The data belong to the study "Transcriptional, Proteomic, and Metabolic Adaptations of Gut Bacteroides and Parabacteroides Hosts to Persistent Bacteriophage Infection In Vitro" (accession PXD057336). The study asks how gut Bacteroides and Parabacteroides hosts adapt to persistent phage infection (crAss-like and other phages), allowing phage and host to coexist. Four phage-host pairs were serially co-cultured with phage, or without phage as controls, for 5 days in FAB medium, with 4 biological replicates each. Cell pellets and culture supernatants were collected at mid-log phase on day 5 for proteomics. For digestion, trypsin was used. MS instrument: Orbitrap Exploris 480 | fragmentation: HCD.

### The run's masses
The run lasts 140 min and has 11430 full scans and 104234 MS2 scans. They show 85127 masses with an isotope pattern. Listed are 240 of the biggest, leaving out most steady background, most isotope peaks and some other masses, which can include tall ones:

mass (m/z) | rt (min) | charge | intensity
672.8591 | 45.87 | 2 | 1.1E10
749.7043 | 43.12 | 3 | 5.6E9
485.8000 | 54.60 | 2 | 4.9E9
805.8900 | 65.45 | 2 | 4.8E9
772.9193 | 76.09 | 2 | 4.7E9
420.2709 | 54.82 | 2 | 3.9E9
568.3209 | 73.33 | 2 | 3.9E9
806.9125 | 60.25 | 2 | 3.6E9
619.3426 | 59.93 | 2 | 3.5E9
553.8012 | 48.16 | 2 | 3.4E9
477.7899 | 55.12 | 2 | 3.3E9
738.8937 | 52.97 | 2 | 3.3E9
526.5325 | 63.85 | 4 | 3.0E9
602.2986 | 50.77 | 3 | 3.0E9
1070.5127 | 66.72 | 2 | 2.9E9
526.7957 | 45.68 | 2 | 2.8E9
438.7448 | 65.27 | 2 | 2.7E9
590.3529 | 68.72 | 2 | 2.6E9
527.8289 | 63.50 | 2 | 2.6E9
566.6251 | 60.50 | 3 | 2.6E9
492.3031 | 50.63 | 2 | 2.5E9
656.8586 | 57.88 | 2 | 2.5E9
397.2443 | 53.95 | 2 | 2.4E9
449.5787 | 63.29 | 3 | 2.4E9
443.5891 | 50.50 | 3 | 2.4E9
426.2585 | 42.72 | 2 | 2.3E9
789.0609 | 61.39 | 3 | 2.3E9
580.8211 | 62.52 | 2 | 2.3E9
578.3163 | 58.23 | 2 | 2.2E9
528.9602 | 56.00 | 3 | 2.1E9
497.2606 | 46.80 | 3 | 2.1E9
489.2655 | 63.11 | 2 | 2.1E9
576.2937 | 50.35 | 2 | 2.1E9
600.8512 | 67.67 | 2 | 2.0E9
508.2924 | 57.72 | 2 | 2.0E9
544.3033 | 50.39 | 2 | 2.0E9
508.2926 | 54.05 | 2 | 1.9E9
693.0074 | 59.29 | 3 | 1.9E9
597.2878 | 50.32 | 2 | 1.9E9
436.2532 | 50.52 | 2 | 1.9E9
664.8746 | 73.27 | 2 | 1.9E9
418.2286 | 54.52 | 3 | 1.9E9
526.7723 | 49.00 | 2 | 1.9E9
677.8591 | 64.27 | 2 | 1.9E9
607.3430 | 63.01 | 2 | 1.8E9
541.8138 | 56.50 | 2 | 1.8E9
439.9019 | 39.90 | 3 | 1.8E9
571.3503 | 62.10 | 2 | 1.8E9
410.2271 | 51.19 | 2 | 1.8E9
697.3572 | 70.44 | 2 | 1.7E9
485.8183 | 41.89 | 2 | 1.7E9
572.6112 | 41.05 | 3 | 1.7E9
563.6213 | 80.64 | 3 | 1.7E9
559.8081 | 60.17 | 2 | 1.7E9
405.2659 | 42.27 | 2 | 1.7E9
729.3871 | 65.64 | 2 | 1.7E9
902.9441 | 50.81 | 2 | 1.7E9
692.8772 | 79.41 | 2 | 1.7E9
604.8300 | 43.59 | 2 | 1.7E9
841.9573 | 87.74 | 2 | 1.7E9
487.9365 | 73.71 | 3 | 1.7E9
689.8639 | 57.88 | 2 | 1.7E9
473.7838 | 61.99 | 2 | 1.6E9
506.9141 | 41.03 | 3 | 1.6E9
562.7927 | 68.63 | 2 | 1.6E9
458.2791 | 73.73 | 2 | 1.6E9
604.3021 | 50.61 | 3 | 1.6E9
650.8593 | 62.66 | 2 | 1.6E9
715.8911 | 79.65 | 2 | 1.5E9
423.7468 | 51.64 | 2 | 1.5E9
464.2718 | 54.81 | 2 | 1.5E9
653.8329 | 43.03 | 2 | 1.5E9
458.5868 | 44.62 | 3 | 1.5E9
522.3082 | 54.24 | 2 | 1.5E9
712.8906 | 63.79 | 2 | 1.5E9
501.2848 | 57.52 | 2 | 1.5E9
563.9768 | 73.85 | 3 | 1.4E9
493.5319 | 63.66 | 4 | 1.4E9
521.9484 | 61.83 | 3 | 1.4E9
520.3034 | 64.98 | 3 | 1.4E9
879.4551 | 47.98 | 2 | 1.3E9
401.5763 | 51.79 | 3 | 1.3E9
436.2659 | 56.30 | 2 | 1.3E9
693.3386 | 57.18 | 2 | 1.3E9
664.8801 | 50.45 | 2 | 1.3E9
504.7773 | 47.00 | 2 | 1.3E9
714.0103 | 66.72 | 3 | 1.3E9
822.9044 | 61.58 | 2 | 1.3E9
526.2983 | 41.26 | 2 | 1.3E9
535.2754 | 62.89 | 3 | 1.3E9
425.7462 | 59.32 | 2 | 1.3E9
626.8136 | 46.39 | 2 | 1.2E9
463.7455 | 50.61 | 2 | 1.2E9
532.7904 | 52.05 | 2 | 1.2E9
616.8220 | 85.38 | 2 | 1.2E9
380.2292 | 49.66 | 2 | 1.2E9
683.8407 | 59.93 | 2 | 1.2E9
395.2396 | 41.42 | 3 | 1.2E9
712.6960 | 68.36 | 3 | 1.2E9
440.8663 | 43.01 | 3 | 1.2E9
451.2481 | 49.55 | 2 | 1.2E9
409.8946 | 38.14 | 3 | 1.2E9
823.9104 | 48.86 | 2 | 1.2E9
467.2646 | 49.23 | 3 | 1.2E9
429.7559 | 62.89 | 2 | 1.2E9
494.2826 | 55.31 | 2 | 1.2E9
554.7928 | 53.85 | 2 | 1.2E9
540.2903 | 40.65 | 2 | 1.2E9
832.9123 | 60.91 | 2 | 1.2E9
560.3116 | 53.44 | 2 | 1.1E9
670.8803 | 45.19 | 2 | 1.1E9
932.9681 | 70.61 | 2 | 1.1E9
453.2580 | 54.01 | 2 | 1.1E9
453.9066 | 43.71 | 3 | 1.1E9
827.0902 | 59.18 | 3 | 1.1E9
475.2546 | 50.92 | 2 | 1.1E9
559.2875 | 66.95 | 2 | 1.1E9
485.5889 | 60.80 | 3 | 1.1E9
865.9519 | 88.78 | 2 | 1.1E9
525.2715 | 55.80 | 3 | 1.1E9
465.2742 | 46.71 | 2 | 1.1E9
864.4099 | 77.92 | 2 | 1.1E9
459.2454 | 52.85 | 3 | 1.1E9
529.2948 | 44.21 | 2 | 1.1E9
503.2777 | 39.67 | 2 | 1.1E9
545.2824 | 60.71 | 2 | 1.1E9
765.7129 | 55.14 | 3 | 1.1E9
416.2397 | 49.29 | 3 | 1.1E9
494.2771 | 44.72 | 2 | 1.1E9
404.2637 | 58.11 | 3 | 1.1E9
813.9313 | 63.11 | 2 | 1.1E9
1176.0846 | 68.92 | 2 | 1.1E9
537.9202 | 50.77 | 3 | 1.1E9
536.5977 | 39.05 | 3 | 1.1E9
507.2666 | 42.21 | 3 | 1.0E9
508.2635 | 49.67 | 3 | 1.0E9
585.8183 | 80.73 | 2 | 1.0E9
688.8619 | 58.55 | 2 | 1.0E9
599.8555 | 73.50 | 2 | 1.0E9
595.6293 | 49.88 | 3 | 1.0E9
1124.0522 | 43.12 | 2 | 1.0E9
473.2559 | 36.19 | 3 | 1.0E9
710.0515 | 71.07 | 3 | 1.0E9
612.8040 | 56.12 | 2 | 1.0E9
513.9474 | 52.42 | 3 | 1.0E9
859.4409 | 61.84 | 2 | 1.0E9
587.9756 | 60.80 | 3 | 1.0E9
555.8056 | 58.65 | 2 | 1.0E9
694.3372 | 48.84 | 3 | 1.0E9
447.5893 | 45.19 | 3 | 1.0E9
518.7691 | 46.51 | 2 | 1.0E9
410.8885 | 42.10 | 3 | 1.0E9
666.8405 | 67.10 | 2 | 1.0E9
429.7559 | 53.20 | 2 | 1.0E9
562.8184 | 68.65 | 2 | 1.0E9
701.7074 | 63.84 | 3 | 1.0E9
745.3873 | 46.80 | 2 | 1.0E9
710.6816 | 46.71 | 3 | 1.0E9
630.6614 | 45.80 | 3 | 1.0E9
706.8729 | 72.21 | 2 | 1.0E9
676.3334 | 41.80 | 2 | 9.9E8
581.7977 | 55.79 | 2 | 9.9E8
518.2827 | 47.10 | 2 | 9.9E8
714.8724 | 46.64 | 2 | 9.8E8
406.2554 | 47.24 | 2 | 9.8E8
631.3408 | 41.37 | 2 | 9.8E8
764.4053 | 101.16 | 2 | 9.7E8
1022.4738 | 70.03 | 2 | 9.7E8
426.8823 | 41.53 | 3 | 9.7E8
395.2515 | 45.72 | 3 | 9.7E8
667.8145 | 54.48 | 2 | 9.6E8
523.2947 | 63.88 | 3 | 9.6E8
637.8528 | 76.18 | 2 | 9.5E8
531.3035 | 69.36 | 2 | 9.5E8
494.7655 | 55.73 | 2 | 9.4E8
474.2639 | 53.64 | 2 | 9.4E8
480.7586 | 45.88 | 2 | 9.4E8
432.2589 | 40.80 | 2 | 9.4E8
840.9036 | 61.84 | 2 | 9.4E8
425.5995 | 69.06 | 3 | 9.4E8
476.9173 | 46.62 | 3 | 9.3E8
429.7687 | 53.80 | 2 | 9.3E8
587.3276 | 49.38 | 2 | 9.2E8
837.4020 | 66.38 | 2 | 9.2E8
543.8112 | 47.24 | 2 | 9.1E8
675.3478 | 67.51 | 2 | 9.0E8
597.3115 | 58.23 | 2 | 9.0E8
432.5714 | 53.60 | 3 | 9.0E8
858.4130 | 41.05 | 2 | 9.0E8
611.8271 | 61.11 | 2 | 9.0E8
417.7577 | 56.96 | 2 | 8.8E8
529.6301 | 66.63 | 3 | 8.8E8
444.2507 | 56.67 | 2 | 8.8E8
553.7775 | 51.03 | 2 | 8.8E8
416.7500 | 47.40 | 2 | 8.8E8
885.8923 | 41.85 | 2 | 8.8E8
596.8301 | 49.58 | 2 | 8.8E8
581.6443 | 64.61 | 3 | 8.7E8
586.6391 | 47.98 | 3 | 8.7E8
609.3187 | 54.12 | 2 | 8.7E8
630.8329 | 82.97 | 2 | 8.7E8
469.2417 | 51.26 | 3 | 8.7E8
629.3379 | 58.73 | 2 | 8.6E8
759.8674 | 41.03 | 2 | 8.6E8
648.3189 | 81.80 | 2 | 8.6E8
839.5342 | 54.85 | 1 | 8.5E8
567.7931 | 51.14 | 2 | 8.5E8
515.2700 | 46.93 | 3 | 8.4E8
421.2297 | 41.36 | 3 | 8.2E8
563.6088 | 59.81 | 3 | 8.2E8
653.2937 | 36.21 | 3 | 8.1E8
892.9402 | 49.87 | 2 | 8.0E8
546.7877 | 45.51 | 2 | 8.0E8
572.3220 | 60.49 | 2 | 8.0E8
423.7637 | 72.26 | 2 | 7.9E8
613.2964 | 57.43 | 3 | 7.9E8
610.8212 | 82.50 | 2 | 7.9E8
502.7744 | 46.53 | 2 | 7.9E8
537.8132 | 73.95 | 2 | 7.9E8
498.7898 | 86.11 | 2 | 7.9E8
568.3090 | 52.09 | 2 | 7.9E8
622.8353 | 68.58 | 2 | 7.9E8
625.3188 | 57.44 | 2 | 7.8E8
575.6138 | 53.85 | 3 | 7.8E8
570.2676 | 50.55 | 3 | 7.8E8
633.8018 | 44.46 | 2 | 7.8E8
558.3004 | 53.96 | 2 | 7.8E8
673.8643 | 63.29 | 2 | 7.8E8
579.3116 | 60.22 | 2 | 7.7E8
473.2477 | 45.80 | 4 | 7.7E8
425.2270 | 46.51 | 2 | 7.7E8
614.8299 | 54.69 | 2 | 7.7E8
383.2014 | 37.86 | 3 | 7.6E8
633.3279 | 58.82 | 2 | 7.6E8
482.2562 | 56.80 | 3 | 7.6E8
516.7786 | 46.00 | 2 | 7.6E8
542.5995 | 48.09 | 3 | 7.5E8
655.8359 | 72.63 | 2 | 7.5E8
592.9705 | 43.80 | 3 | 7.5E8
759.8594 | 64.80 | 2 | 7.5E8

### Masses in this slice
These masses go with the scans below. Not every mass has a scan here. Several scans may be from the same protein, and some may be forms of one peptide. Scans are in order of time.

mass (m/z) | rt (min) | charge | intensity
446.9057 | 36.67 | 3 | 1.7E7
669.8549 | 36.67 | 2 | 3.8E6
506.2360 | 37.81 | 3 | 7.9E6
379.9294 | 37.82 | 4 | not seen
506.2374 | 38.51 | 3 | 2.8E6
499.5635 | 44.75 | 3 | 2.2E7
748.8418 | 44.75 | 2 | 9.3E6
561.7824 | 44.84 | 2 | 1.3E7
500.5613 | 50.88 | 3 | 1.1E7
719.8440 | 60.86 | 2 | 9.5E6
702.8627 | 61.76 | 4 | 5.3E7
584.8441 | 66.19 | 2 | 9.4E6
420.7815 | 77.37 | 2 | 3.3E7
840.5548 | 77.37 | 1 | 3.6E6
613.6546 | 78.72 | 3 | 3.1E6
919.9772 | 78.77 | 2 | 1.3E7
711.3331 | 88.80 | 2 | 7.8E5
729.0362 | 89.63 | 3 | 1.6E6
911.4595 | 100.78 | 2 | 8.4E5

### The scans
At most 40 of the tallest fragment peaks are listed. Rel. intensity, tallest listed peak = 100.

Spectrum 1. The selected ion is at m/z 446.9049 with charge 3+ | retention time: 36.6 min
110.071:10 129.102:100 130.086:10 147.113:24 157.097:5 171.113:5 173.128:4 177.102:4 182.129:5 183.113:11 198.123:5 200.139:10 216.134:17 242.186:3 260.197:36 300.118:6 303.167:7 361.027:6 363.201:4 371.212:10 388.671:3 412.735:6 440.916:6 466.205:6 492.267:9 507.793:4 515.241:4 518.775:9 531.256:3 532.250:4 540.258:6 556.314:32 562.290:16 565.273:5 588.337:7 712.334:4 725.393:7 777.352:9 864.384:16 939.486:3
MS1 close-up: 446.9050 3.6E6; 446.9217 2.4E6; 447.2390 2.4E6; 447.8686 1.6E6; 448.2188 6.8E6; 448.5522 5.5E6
Match: SKSPDVHNVDIK
Confidence: confident
From: Putative FAD-binding dehydrogenase (BILFYP9_04463, A0A6N2XB47, Bacteroides intestinalis)
Fragment annotation: H immonium at 110.07 | y1-H2O at 129.10 | y1-NH3 at 130.09 | y1 at 147.11 | b2-H2O at 198.12 | b2 at 216.13 | y2-H2O at 242.19 | y2 at 260.20 | internal SPD at 300.12 | b3 at 303.17 | y6++ at 363.20 | y7++ at 412.74 | internal DVHN at 466.21 | b5 at 515.24 | y9++ at 518.78 | b10-H2O++ at 531.26 | b10++ at 540.26 | y10++ at 562.29 | y5 at 588.34 | y6 at 725.39 | y8 at 939.49

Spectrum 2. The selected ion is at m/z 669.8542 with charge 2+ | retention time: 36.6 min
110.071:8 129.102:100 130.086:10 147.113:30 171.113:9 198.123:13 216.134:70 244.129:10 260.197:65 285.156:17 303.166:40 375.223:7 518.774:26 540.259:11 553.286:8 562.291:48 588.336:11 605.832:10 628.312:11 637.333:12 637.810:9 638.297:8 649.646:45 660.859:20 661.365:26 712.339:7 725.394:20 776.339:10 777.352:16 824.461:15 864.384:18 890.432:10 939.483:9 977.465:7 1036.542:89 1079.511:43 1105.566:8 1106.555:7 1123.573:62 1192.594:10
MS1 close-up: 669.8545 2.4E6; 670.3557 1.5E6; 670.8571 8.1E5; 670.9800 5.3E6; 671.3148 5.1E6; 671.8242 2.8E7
Same neutral mass as scan 1, in a different charge state and at about the same time. The peaks in common include scan 1's b10++, y1, y2, y5, y6, y8, y9++ and y10++.
Match: SKSPDVHNVDIK
Confidence: confident
From: Putative FAD-binding dehydrogenase (BILFYP9_04463, A0A6N2XB47, Bacteroides intestinalis)
Fragment annotation: H immonium at 110.07 | y1-H2O at 129.10 | y1-NH3 at 130.09 | y1 at 147.11 | b2-H2O at 198.12 | b2 at 216.13 | y2 at 260.20 | b3-H2O at 285.16 | b3 at 303.17 | y3 at 375.22 | y9++ at 518.77 | b10++ at 540.26 | y10-H2O++ at 553.29 | y10++ at 562.29 | y5 at 588.34 | y6 at 725.39 | y7 at 824.46 | y8 at 939.48 | y9 at 1036.54 | b10 at 1079.51 | y10-H2O at 1105.57 | y10-NH3 at 1106.56 | y10 at 1123.57 | b11 at 1192.59

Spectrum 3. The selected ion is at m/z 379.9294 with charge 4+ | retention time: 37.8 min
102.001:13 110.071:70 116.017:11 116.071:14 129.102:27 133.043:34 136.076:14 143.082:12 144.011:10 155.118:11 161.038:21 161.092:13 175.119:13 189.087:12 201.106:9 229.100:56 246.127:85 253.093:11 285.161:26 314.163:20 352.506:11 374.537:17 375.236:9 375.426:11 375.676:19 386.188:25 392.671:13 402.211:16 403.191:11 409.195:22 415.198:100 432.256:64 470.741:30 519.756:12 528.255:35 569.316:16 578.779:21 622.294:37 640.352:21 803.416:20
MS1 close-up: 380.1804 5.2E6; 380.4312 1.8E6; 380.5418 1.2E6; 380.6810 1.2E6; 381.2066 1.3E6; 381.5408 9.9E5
Match: C(cam)ISTDHYAHGSLR
Confidence: confident
From: Putative FAD-binding dehydrogenase (BILFYP9_04463, A0A6N2XB47, Bacteroides intestinalis)
Fragment annotation: H immonium at 110.07 | a1 at 133.04 | Y immonium at 136.08 | internal ST-CO at 161.09 | y1 at 175.12 | internal ST at 189.09 | a2 at 246.13 | internal DH at 253.09 | y5++ at 285.16 | y8+++ at 314.16 | y9+++ at 352.51 | y3 at 375.24 | prec-H2O++++ at 375.43 | prec-NH3++++ at 375.68 | y10+++ at 386.19 | y7++ at 402.21 | y11+++ at 415.20 | y4 at 432.26 | y8++ at 470.74 | y9++ at 528.26 | y5 at 569.32 | y10++ at 578.78 | y11++ at 622.29 | y6 at 640.35 | y7 at 803.42

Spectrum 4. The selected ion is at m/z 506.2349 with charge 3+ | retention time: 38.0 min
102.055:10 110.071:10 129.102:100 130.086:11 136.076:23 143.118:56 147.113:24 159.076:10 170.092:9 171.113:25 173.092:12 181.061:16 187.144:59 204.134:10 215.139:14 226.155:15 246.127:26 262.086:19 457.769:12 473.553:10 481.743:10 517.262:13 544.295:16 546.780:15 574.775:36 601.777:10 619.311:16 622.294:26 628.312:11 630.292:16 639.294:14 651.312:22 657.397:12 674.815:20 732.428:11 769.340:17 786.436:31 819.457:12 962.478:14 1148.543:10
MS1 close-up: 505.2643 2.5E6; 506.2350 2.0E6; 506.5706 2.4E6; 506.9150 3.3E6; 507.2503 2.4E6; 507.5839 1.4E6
Match: C(cam)ISTDHYAHGSLR
Confidence: possible
From: Putative FAD-binding dehydrogenase (BILFYP9_04463, A0A6N2XB47, Bacteroides intestinalis), if the peptide is right
Fragment annotation: H immonium at 110.07 | Y immonium at 136.08 | a2 at 246.13 | y11++ at 622.29

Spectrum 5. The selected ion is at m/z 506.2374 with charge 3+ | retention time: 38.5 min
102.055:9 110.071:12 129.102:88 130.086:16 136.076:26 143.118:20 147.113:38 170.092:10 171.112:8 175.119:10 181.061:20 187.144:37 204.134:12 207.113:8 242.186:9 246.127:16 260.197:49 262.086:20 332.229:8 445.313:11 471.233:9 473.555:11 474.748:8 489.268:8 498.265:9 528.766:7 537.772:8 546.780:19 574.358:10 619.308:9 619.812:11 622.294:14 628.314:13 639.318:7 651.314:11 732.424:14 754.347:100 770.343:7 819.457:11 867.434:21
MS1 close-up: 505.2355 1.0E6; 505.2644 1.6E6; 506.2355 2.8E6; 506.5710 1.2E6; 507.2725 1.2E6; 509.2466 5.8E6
Match: C(cam)ISTDHYAHGSLR
Confidence: possible
Next best: SQQGASSEDYLFGK - unlikely
From: Putative FAD-binding dehydrogenase (BILFYP9_04463, A0A6N2XB47, Bacteroides intestinalis), if the peptide is right
Fragment annotation (best match): H immonium at 110.07 | Y immonium at 136.08 | y1 at 175.12 | a2 at 246.13 | y11++ at 622.29

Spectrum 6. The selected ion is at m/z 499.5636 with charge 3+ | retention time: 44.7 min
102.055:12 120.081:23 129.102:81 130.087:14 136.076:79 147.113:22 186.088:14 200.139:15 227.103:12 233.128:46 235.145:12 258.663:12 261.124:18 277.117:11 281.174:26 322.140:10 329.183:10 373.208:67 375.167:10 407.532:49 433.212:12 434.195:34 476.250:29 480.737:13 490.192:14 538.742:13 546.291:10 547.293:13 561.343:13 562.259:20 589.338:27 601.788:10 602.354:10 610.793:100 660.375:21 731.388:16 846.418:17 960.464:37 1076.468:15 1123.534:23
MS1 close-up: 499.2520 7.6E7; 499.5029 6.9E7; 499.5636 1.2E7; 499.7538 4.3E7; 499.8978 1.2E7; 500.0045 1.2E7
Match: TGYVGETNDFTHR
Confidence: possible
From: GIY-YIG nuclease family protein (DWX27_01960, A0A415NFI0, Bacteroides intestinalis), if the peptide is right
Fragment annotation: E immonium at 102.06 | F immonium at 120.08 | Y immonium at 136.08 | b3 at 322.14 | y9++ at 538.74 | y9 at 1076.47
Looks chimeric with: AKEFIANPYNDETKPEK, 4+, precursor 499.25. Ions: y1 at 147.11 | b2 at 200.14 | b3 at 329.18 | y3 at 373.21 | b4 at 476.25 | b5 at 589.34 | y5 at 602.35 | b6 at 660.38 | y6 at 731.39 | y7 at 846.42 | y8 at 960.46 | y9 at 1123.53

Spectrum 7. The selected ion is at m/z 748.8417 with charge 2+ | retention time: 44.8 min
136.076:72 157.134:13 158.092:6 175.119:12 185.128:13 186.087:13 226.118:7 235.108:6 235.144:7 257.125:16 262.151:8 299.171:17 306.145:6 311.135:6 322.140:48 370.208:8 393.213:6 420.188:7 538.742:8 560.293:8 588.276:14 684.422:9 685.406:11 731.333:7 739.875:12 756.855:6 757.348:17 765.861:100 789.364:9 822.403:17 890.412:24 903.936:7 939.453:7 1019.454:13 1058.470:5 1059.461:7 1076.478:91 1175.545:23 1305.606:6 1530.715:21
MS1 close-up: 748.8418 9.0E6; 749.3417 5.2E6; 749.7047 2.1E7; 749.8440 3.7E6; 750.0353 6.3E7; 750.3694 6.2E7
Match: TGYVGETNDFTHR
Confidence: confident
From: GIY-YIG nuclease family protein (DWX27_01960, A0A415NFI0, Bacteroides intestinalis)
Fragment annotation: Y immonium at 136.08 | y1-NH3 at 158.09 | y1 at 175.12 | b3 at 322.14 | y9++ at 538.74 | y4 at 560.29 | y10++ at 588.28 | y6 at 789.36 | y7 at 890.41 | y8 at 1019.45 | y9-H2O at 1058.47 | y9 at 1076.48 | y10 at 1175.55
Looks chimeric with: LANAAYIPQNDNTNKTDQQK, 3+, precursor 749.70. Ions: b2 at 185.13 | b3 at 299.17 | b4 at 370.21 | y11 at 1305.61 | y13 at 1530.72

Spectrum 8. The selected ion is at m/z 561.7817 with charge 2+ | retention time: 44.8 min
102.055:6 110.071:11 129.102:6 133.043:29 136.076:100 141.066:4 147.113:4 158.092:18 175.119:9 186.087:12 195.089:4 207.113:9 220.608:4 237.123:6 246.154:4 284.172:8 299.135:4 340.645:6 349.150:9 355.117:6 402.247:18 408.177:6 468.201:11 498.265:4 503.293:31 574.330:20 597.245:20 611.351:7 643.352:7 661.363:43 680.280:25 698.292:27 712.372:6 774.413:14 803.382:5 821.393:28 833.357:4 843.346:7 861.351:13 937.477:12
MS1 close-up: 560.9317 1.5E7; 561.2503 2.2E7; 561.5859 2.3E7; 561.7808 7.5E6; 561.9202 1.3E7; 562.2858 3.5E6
Match: NAYYIDVHK
Confidence: confident
From: Putative FAD-binding dehydrogenase (BILFYP9_04463, A0A6N2XB47, Bacteroides intestinalis)
Fragment annotation: H immonium at 110.07 | y1-H2O at 129.10 | Y immonium at 136.08 | y1 at 147.11 | a2 at 158.09 | b2 at 186.09 | y2 at 284.17 | b3 at 349.15 | y4 at 498.27 | y5 at 611.35 | y6 at 774.41 | y7 at 937.48
Looks chimeric with: HGC(cam)LETYC(cam)SATGVAR, 3+, precursor 561.25. Ions: y1 at 175.12 | b2 at 195.09 | y2 at 246.15 | b3 at 355.12 | y4 at 402.25 | b4 at 468.20 | y5 at 503.29 | y6 at 574.33 | b5 at 597.25 | y7 at 661.36 | b6 at 698.29 | y8 at 821.39 | b7 at 861.35

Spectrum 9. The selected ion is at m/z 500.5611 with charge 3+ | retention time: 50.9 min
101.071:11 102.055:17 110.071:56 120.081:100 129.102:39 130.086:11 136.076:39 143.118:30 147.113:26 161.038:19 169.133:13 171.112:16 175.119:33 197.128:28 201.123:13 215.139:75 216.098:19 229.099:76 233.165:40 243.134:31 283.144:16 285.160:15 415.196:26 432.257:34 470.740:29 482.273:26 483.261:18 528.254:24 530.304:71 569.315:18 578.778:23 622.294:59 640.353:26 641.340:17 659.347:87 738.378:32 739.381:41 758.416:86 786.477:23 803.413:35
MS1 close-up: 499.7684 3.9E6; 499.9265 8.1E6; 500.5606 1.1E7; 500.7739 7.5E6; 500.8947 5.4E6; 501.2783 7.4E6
Against scan 3, the neutral mass is about 17.03 Da lighter. The peaks in common include scan 3's y5++, y6, y7, y8++, y9++, y10++, y11++ and y11+++.
Match: C(pyrocam)ISTDHYAHGSLR
Confidence: likely
From: Putative FAD-binding dehydrogenase (BILFYP9_04463, A0A6N2XB47, Bacteroides intestinalis), if the peptide is right
Fragment annotation: H immonium at 110.07 | Y immonium at 136.08 | y1 at 175.12 | a2 at 229.10 | y5++ at 285.16 | y11+++ at 415.20 | y4 at 432.26 | y8++ at 470.74 | y9++ at 528.25 | y5 at 569.32 | y10++ at 578.78 | y11++ at 622.29 | y6 at 640.35 | y7 at 803.41

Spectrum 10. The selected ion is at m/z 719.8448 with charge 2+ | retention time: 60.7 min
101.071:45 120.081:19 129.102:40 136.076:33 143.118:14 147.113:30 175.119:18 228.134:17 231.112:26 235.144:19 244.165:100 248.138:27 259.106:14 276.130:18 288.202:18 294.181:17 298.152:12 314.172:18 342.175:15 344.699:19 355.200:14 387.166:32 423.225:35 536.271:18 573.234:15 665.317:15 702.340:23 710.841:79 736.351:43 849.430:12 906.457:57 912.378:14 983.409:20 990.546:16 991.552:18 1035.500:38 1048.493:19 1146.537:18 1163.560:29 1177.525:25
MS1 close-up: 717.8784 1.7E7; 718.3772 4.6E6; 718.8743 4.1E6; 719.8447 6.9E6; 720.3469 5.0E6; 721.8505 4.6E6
Match: QFQEGLAEYEPK
Confidence: confident
From: Putative FAD-binding dehydrogenase (BILFYP9_04463, A0A6N2XB47, Bacteroides intestinalis)
Fragment annotation: a1 at 101.07 | F immonium at 120.08 | y1-H2O at 129.10 | Y immonium at 136.08 | y1 at 147.11 | y2 at 244.17 | a2 at 248.14 | b2-NH3 at 259.11 | b2 at 276.13 | internal LAE at 314.17 | y3-H2O at 355.20 | b3-NH3 at 387.17 | y4 at 536.27 | b5-NH3 at 573.23 | y5 at 665.32 | prec-H2O++ at 710.84 | y6 at 736.35 | y7 at 849.43 | y8 at 906.46 | y9 at 1035.50 | y10-NH3 at 1146.54 | y10 at 1163.56 | b10-H2O at 1177.53

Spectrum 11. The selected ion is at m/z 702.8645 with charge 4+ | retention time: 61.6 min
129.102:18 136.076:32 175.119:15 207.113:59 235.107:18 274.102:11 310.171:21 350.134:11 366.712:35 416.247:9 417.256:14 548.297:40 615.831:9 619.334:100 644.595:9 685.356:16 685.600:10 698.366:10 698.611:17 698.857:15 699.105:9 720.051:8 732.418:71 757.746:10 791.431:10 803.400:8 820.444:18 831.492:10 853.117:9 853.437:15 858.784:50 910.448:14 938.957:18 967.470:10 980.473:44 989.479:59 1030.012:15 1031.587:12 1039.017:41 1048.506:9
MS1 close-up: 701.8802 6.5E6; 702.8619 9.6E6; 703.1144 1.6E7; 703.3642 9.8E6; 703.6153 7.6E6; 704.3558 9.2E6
Match: TLRNSM(ox)KPLLGKDC(cam)PDYALPIFDK
Confidence: possible
From: Ribosomal RNA small subunit methyltransferase A (rsmA, A6LF39, Parabacteroides distasonis), if the peptide is right
Fragment annotation: Y immonium at 136.08 | y5++ at 310.17 | y6++ at 366.71 | y5 at 619.33 | y6 at 732.42

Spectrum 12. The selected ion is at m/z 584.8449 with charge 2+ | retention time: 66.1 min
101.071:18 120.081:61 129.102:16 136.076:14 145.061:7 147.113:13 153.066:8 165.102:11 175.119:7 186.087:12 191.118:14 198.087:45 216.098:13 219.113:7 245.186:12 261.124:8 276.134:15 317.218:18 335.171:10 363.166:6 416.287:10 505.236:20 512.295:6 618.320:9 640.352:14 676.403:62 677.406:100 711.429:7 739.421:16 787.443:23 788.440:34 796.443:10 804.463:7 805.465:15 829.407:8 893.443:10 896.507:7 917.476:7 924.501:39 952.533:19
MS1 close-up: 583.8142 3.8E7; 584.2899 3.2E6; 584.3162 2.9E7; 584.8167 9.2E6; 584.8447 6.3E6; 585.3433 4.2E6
Match: NRLQQVGQLL
Confidence: probable
From: Putative FAD-binding dehydrogenase (BILFYP9_04463, A0A6N2XB47, Bacteroides intestinalis)
Fragment annotation: Q immonium at 101.07 | y2 at 245.19 | b4 at 512.30 | b5 at 640.35 | a6 at 711.43 | b6 at 739.42 | b7 at 796.44 | a8 at 896.51 | b8 at 924.50
Looks chimeric with: GSAFQPYVGLK, 2+, precursor 583.81. Ions: b2 at 145.06 | y1 at 147.11 | b3 at 216.10 | y3 at 317.22 | b4 at 363.17 | y4 at 416.29 | y6 at 676.40 | y7 at 804.46

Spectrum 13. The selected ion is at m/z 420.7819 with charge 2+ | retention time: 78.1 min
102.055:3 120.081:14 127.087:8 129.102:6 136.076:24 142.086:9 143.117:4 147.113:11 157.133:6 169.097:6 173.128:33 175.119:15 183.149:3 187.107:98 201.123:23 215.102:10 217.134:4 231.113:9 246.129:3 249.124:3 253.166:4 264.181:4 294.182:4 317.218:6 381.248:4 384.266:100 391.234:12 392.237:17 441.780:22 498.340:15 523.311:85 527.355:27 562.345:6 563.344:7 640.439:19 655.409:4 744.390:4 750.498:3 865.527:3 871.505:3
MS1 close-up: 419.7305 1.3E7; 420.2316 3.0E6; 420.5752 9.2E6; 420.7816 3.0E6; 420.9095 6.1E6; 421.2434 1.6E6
Match: SLLPIGLK
Confidence: confident
From: Putative FAD-binding dehydrogenase (BILFYP9_04463, A0A6N2XB47, Bacteroides intestinalis)
Fragment annotation: y1-H2O at 129.10 | y1 at 147.11 | a2 at 173.13 | b2 at 201.12 | y5++ at 264.18 | y3 at 317.22 | internal LPIG at 381.25 | y5 at 527.36 | y6 at 640.44

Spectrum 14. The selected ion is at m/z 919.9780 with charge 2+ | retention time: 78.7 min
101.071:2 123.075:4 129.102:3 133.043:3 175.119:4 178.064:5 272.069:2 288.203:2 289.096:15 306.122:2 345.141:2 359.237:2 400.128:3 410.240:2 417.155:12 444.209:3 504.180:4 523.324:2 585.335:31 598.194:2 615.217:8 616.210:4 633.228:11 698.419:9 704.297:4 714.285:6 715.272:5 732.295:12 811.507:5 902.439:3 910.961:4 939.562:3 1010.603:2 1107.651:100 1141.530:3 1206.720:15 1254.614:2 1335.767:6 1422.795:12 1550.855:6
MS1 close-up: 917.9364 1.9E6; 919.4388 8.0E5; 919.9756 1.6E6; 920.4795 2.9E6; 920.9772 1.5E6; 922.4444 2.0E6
Match: C(cam)QQSEVPAQIIPEAIR
Confidence: confident
From: Putative beta-lactamase-inhibitor-like PepSY-like domain-containing protein (BILFYP9_03099, A0A6N2W7C8, Bacteroides intestinalis)
Fragment annotation: Q immonium at 101.07 | a1 at 133.04 | y1 at 175.12 | b2-NH3 at 272.07 | y2 at 288.20 | b2 at 289.10 | internal QSE at 345.14 | y3 at 359.24 | b3-NH3 at 400.13 | internal PAQI at 410.24 | b3 at 417.16 | internal QSEV at 444.21 | internal PAQII at 523.32 | y5 at 585.34 | b5-H2O at 615.22 | b5 at 633.23 | y6 at 698.42 | b6-H2O at 714.29 | b6-NH3 at 715.27 | b6 at 732.30 | y7 at 811.51 | prec-H2O++ at 910.96 | y8 at 939.56 | y9 at 1010.60 | y10 at 1107.65 | b10 at 1141.53 | y11 at 1206.72 | b11 at 1254.61 | y12 at 1335.77 | y13 at 1422.80 | y14 at 1550.86

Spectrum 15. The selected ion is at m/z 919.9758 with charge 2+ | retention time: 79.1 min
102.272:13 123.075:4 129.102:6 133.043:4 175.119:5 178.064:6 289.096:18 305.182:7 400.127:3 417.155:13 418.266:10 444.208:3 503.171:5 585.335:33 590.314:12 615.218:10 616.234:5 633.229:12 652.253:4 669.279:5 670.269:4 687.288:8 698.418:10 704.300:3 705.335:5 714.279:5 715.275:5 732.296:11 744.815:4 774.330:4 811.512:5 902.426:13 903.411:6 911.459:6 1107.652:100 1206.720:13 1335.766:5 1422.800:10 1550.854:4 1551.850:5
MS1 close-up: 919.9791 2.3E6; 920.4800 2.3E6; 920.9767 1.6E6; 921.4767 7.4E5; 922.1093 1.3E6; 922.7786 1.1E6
Same precursor as scan 14 and at about the same time. The peaks in common include that scan's y1, y5, y6, y10, y11, y12, y13 and y14.
Match: C(cam)QQSEVPAQIIPEAIR
Confidence: confident
From: Putative beta-lactamase-inhibitor-like PepSY-like domain-containing protein (BILFYP9_03099, A0A6N2W7C8, Bacteroides intestinalis)
Fragment annotation: a1 at 133.04 | y1 at 175.12 | b2 at 289.10 | b3-NH3 at 400.13 | b3 at 417.16 | internal QSEV at 444.21 | y5 at 585.34 | b5-H2O at 615.22 | b5 at 633.23 | y6 at 698.42 | a6 at 704.30 | b6-NH3 at 715.28 | b6 at 732.30 | prec-NH3++ at 911.46 | y10 at 1107.65 | y11 at 1206.72 | y12 at 1335.77 | y13 at 1422.80 | y14 at 1550.85 | y14 iso1 at 1551.85

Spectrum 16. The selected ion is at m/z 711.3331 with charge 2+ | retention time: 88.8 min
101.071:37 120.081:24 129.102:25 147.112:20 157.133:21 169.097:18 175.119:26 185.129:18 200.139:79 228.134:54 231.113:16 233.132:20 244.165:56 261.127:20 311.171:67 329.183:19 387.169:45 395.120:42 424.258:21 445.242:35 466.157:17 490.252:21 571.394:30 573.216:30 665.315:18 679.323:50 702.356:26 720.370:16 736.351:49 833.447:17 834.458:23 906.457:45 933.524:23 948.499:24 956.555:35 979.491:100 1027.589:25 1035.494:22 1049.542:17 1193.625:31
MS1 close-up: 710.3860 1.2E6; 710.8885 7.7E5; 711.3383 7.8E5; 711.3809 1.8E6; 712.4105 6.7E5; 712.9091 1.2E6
Compared with scan 10, this peptide measures about 17.02 Da lighter. Shared peaks include scan 10's y1, y2, y5, y6, y8 and y9.
Match: (pyro)-QFQEGLAEYEPK
Confidence: confident
From: Putative FAD-binding dehydrogenase (BILFYP9_04463, A0A6N2XB47, Bacteroides intestinalis)
Fragment annotation: Q immonium at 101.07 | F immonium at 120.08 | y1-H2O at 129.10 | y1 at 147.11 | a2 at 231.11 | y2 at 244.17 | b3 at 387.17 | y5 at 665.32 | y6 at 736.35 | y8 at 906.46 | y9 at 1035.49

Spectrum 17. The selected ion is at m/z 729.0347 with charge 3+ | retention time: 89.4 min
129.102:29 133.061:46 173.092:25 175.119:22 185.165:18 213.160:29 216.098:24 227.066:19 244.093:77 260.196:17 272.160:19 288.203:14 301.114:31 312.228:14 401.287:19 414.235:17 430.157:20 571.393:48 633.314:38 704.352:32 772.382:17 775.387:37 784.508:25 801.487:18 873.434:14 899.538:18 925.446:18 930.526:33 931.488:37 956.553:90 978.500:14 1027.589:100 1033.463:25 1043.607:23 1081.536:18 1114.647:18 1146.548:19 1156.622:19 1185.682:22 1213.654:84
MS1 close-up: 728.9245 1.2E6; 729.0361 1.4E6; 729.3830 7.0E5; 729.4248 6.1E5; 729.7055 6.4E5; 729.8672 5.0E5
Match: VMPPC(cam)LVTGEAVGVAAGQIC(cam)R
Confidence: probable
From: Putative FAD-binding dehydrogenase (BILFYP9_04463, A0A6N2XB47, Bacteroides intestinalis)
Fragment annotation: y1 at 175.12 | y5 at 633.31 | y6 at 704.35 | y7 at 775.39
Looks chimeric with: TAVAAIEAAGGSVVKL, 2+, precursor 728.92. Ions: b2 at 173.09 | y2 at 260.20 | b3 at 272.16 | b5 at 414.24 | y9 at 801.49 | y10 at 930.53 | y11 at 1043.61 | y12 at 1114.65 | y13 at 1185.68

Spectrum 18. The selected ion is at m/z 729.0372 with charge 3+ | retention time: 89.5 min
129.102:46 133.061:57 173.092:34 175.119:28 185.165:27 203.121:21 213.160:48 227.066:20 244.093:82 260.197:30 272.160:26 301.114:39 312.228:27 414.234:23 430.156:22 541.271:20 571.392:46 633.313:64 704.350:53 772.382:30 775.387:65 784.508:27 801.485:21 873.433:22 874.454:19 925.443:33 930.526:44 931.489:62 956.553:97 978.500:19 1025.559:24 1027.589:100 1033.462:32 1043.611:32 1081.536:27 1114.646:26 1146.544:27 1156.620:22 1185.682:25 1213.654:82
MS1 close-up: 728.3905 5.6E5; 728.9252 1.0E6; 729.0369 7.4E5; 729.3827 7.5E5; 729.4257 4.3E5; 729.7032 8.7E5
Same precursor as scan 17 and at about the same time. Shared peaks include scan 17's y1, y5, y6 and y7.
Match: VMPPC(cam)LVTGEAVGVAAGQIC(cam)R
Confidence: probable
From: Putative FAD-binding dehydrogenase (BILFYP9_04463, A0A6N2XB47, Bacteroides intestinalis)
Fragment annotation: y1 at 175.12 | a2 at 203.12 | y5 at 633.31 | y6 at 704.35 | y7 at 775.39 | y8 at 874.45
Looks chimeric with: TAVAAIEAAGGSVVKL, 2+, precursor 728.92. Ions: b2 at 173.09 | y2 at 260.20 | b3 at 272.16 | b5 at 414.23 | y9 at 801.49 | y10 at 930.53 | y11 at 1043.61 | y12 at 1114.65 | y13 at 1185.68

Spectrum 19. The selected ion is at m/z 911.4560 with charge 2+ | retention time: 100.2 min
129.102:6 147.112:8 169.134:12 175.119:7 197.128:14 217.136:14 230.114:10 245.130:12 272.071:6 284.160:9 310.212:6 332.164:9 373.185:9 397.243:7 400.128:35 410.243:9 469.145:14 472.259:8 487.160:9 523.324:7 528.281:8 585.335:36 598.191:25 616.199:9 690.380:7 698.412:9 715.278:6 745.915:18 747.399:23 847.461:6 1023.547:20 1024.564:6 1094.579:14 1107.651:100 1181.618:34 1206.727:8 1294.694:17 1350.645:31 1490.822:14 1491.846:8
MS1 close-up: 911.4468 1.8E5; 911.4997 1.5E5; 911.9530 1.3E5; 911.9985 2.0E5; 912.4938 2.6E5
Compared with scan 15, the neutral mass is about 17.04 Da lighter. The peaks in common include that scan's y1, y5, y6, y10 and y11. Shifted by that mass: that scan's b5 to 616.20.
Match: C(cam)Q(-nh3)QSEVPAQIIPEAIR
Confidence: possible
Next best: C(cam)QQ(-nh3)SEVPAQIIPEAIR - unlikely
From: Putative beta-lactamase-inhibitor-like PepSY-like domain-containing protein (BILFYP9_03099, A0A6N2W7C8, Bacteroides intestinalis), if the peptide is right
Fragment annotation (best match): internal VP-CO at 169.13 | y1 at 175.12 | internal VP at 197.13 | b2 at 272.07 | b3 at 400.13 | internal PAQI at 410.24 | b4-H2O at 469.15 | b4 at 487.16 | internal PAQII at 523.32 | y5 at 585.34 | b5-H2O at 598.19 | b5 at 616.20 | y6 at 698.41 | b6 at 715.28 | y10 at 1107.65 | y11 at 1206.73

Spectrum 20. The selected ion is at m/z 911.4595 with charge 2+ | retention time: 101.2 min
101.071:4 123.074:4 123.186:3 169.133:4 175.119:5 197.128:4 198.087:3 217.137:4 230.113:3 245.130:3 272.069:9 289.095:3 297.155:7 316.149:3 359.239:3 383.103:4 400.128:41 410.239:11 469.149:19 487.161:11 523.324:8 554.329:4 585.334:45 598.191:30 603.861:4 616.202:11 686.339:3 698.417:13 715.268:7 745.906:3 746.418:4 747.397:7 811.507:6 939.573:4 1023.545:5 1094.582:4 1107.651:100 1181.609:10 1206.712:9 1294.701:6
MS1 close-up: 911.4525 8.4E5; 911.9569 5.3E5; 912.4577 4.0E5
Against scan 15, the neutral mass is about 17.03 Da lighter. Recurring here: that scan's b2, y1, y5, y6, y10 and y11. Shifted by that mass: scan 15's b3 to 400.13, b5 to 616.20, b6 to 715.27.
Match: C(cam)QQ(-nh3)SEVPAQIIPEAIR
Confidence: likely
Next best: C(cam)Q(-nh3)QSEVPAQIIPEAIR - unlikely
From: Putative beta-lactamase-inhibitor-like PepSY-like domain-containing protein (BILFYP9_03099, A0A6N2W7C8, Bacteroides intestinalis), if the peptide is right
Fragment annotation (best match): Q immonium at 101.07 | internal VP-CO at 169.13 | y1 at 175.12 | internal VP at 197.13 | b2-NH3 at 272.07 | b2 at 289.10 | internal PAQ at 297.16 | internal SEV at 316.15 | y3 at 359.24 | b3-NH3 at 383.10 | b3 at 400.13 | internal PAQI at 410.24 | b4-H2O at 469.15 | b4 at 487.16 | internal PAQII at 523.32 | y10++ at 554.33 | y5 at 585.33 | b5-H2O at 598.19 | y11++ at 603.86 | b5 at 616.20 | y6 at 698.42 | b6 at 715.27 | y7 at 811.51 | y10 at 1107.65 | y11 at 1206.71

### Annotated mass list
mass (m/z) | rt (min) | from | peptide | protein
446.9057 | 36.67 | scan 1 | SKSPDVHNVDIK | Putative FAD-binding dehydrogenase (A0A6N2XB47)
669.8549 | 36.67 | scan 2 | SKSPDVHNVDIK | Putative FAD-binding dehydrogenase (A0A6N2XB47)
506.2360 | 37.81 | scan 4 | C(cam)ISTDHYAHGSLR (uncertain) | Putative FAD-binding dehydrogenase (A0A6N2XB47), if the peptide is right
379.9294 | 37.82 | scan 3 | C(cam)ISTDHYAHGSLR | Putative FAD-binding dehydrogenase (A0A6N2XB47)
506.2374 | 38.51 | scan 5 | C(cam)ISTDHYAHGSLR (uncertain) | Putative FAD-binding dehydrogenase (A0A6N2XB47), if the peptide is right
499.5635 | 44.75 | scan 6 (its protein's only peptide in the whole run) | TGYVGETNDFTHR (uncertain) | GIY-YIG nuclease family protein (A0A415NFI0), if the peptide is right (rests on one peptide)
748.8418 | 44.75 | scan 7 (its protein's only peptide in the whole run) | TGYVGETNDFTHR | GIY-YIG nuclease family protein (A0A415NFI0) (rests on one peptide)
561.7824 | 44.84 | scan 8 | NAYYIDVHK | Putative FAD-binding dehydrogenase (A0A6N2XB47)
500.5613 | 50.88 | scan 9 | C(pyrocam)ISTDHYAHGSLR (uncertain) | Putative FAD-binding dehydrogenase (A0A6N2XB47), if the peptide is right
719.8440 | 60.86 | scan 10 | QFQEGLAEYEPK | Putative FAD-binding dehydrogenase (A0A6N2XB47)
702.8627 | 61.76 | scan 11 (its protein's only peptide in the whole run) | TLRNSM(ox)KPLLGKDC(cam)PDYALPIFDK (uncertain) | rsmA, if the peptide is right (rests on one peptide)
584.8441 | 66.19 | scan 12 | NRLQQVGQLL | Putative FAD-binding dehydrogenase (A0A6N2XB47)
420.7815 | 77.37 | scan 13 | SLLPIGLK | Putative FAD-binding dehydrogenase (A0A6N2XB47)
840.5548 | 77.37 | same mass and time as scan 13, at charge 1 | SLLPIGLK | Putative FAD-binding dehydrogenase (A0A6N2XB47)
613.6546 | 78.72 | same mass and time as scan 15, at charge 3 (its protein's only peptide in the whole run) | C(cam)QQSEVPAQIIPEAIR | Putative beta-lactamase-inhibitor-like PepSY-like domain-containing protein (A0A6N2W7C8) (rests on one peptide)
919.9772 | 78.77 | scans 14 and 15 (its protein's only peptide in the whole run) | C(cam)QQSEVPAQIIPEAIR | Putative beta-lactamase-inhibitor-like PepSY-like domain-containing protein (A0A6N2W7C8) (rests on one peptide)
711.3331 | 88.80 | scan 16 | (pyro)-QFQEGLAEYEPK | Putative FAD-binding dehydrogenase (A0A6N2XB47)
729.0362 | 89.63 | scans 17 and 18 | VMPPC(cam)LVTGEAVGVAAGQIC(cam)R | Putative FAD-binding dehydrogenase (A0A6N2XB47)
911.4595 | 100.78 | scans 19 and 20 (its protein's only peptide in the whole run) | C(cam)QQ(-nh3)SEVPAQIIPEAIR (uncertain) | Putative beta-lactamase-inhibitor-like PepSY-like domain-containing protein (A0A6N2W7C8), if the peptide is right (rests on one peptide)

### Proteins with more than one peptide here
- Scans 1, 2, 3, 8, 10, 12, 13, 16, 17 and 18: 7 peptides of Putative FAD-binding dehydrogenase (BILFYP9_04463, A0A6N2XB47, Bacteroides intestinalis). These scans cover residues 303-314, 360-368, 389-396, 404-449 and 453-462 of its 462 residues. Scans 4, 5 and 9 may belong here too.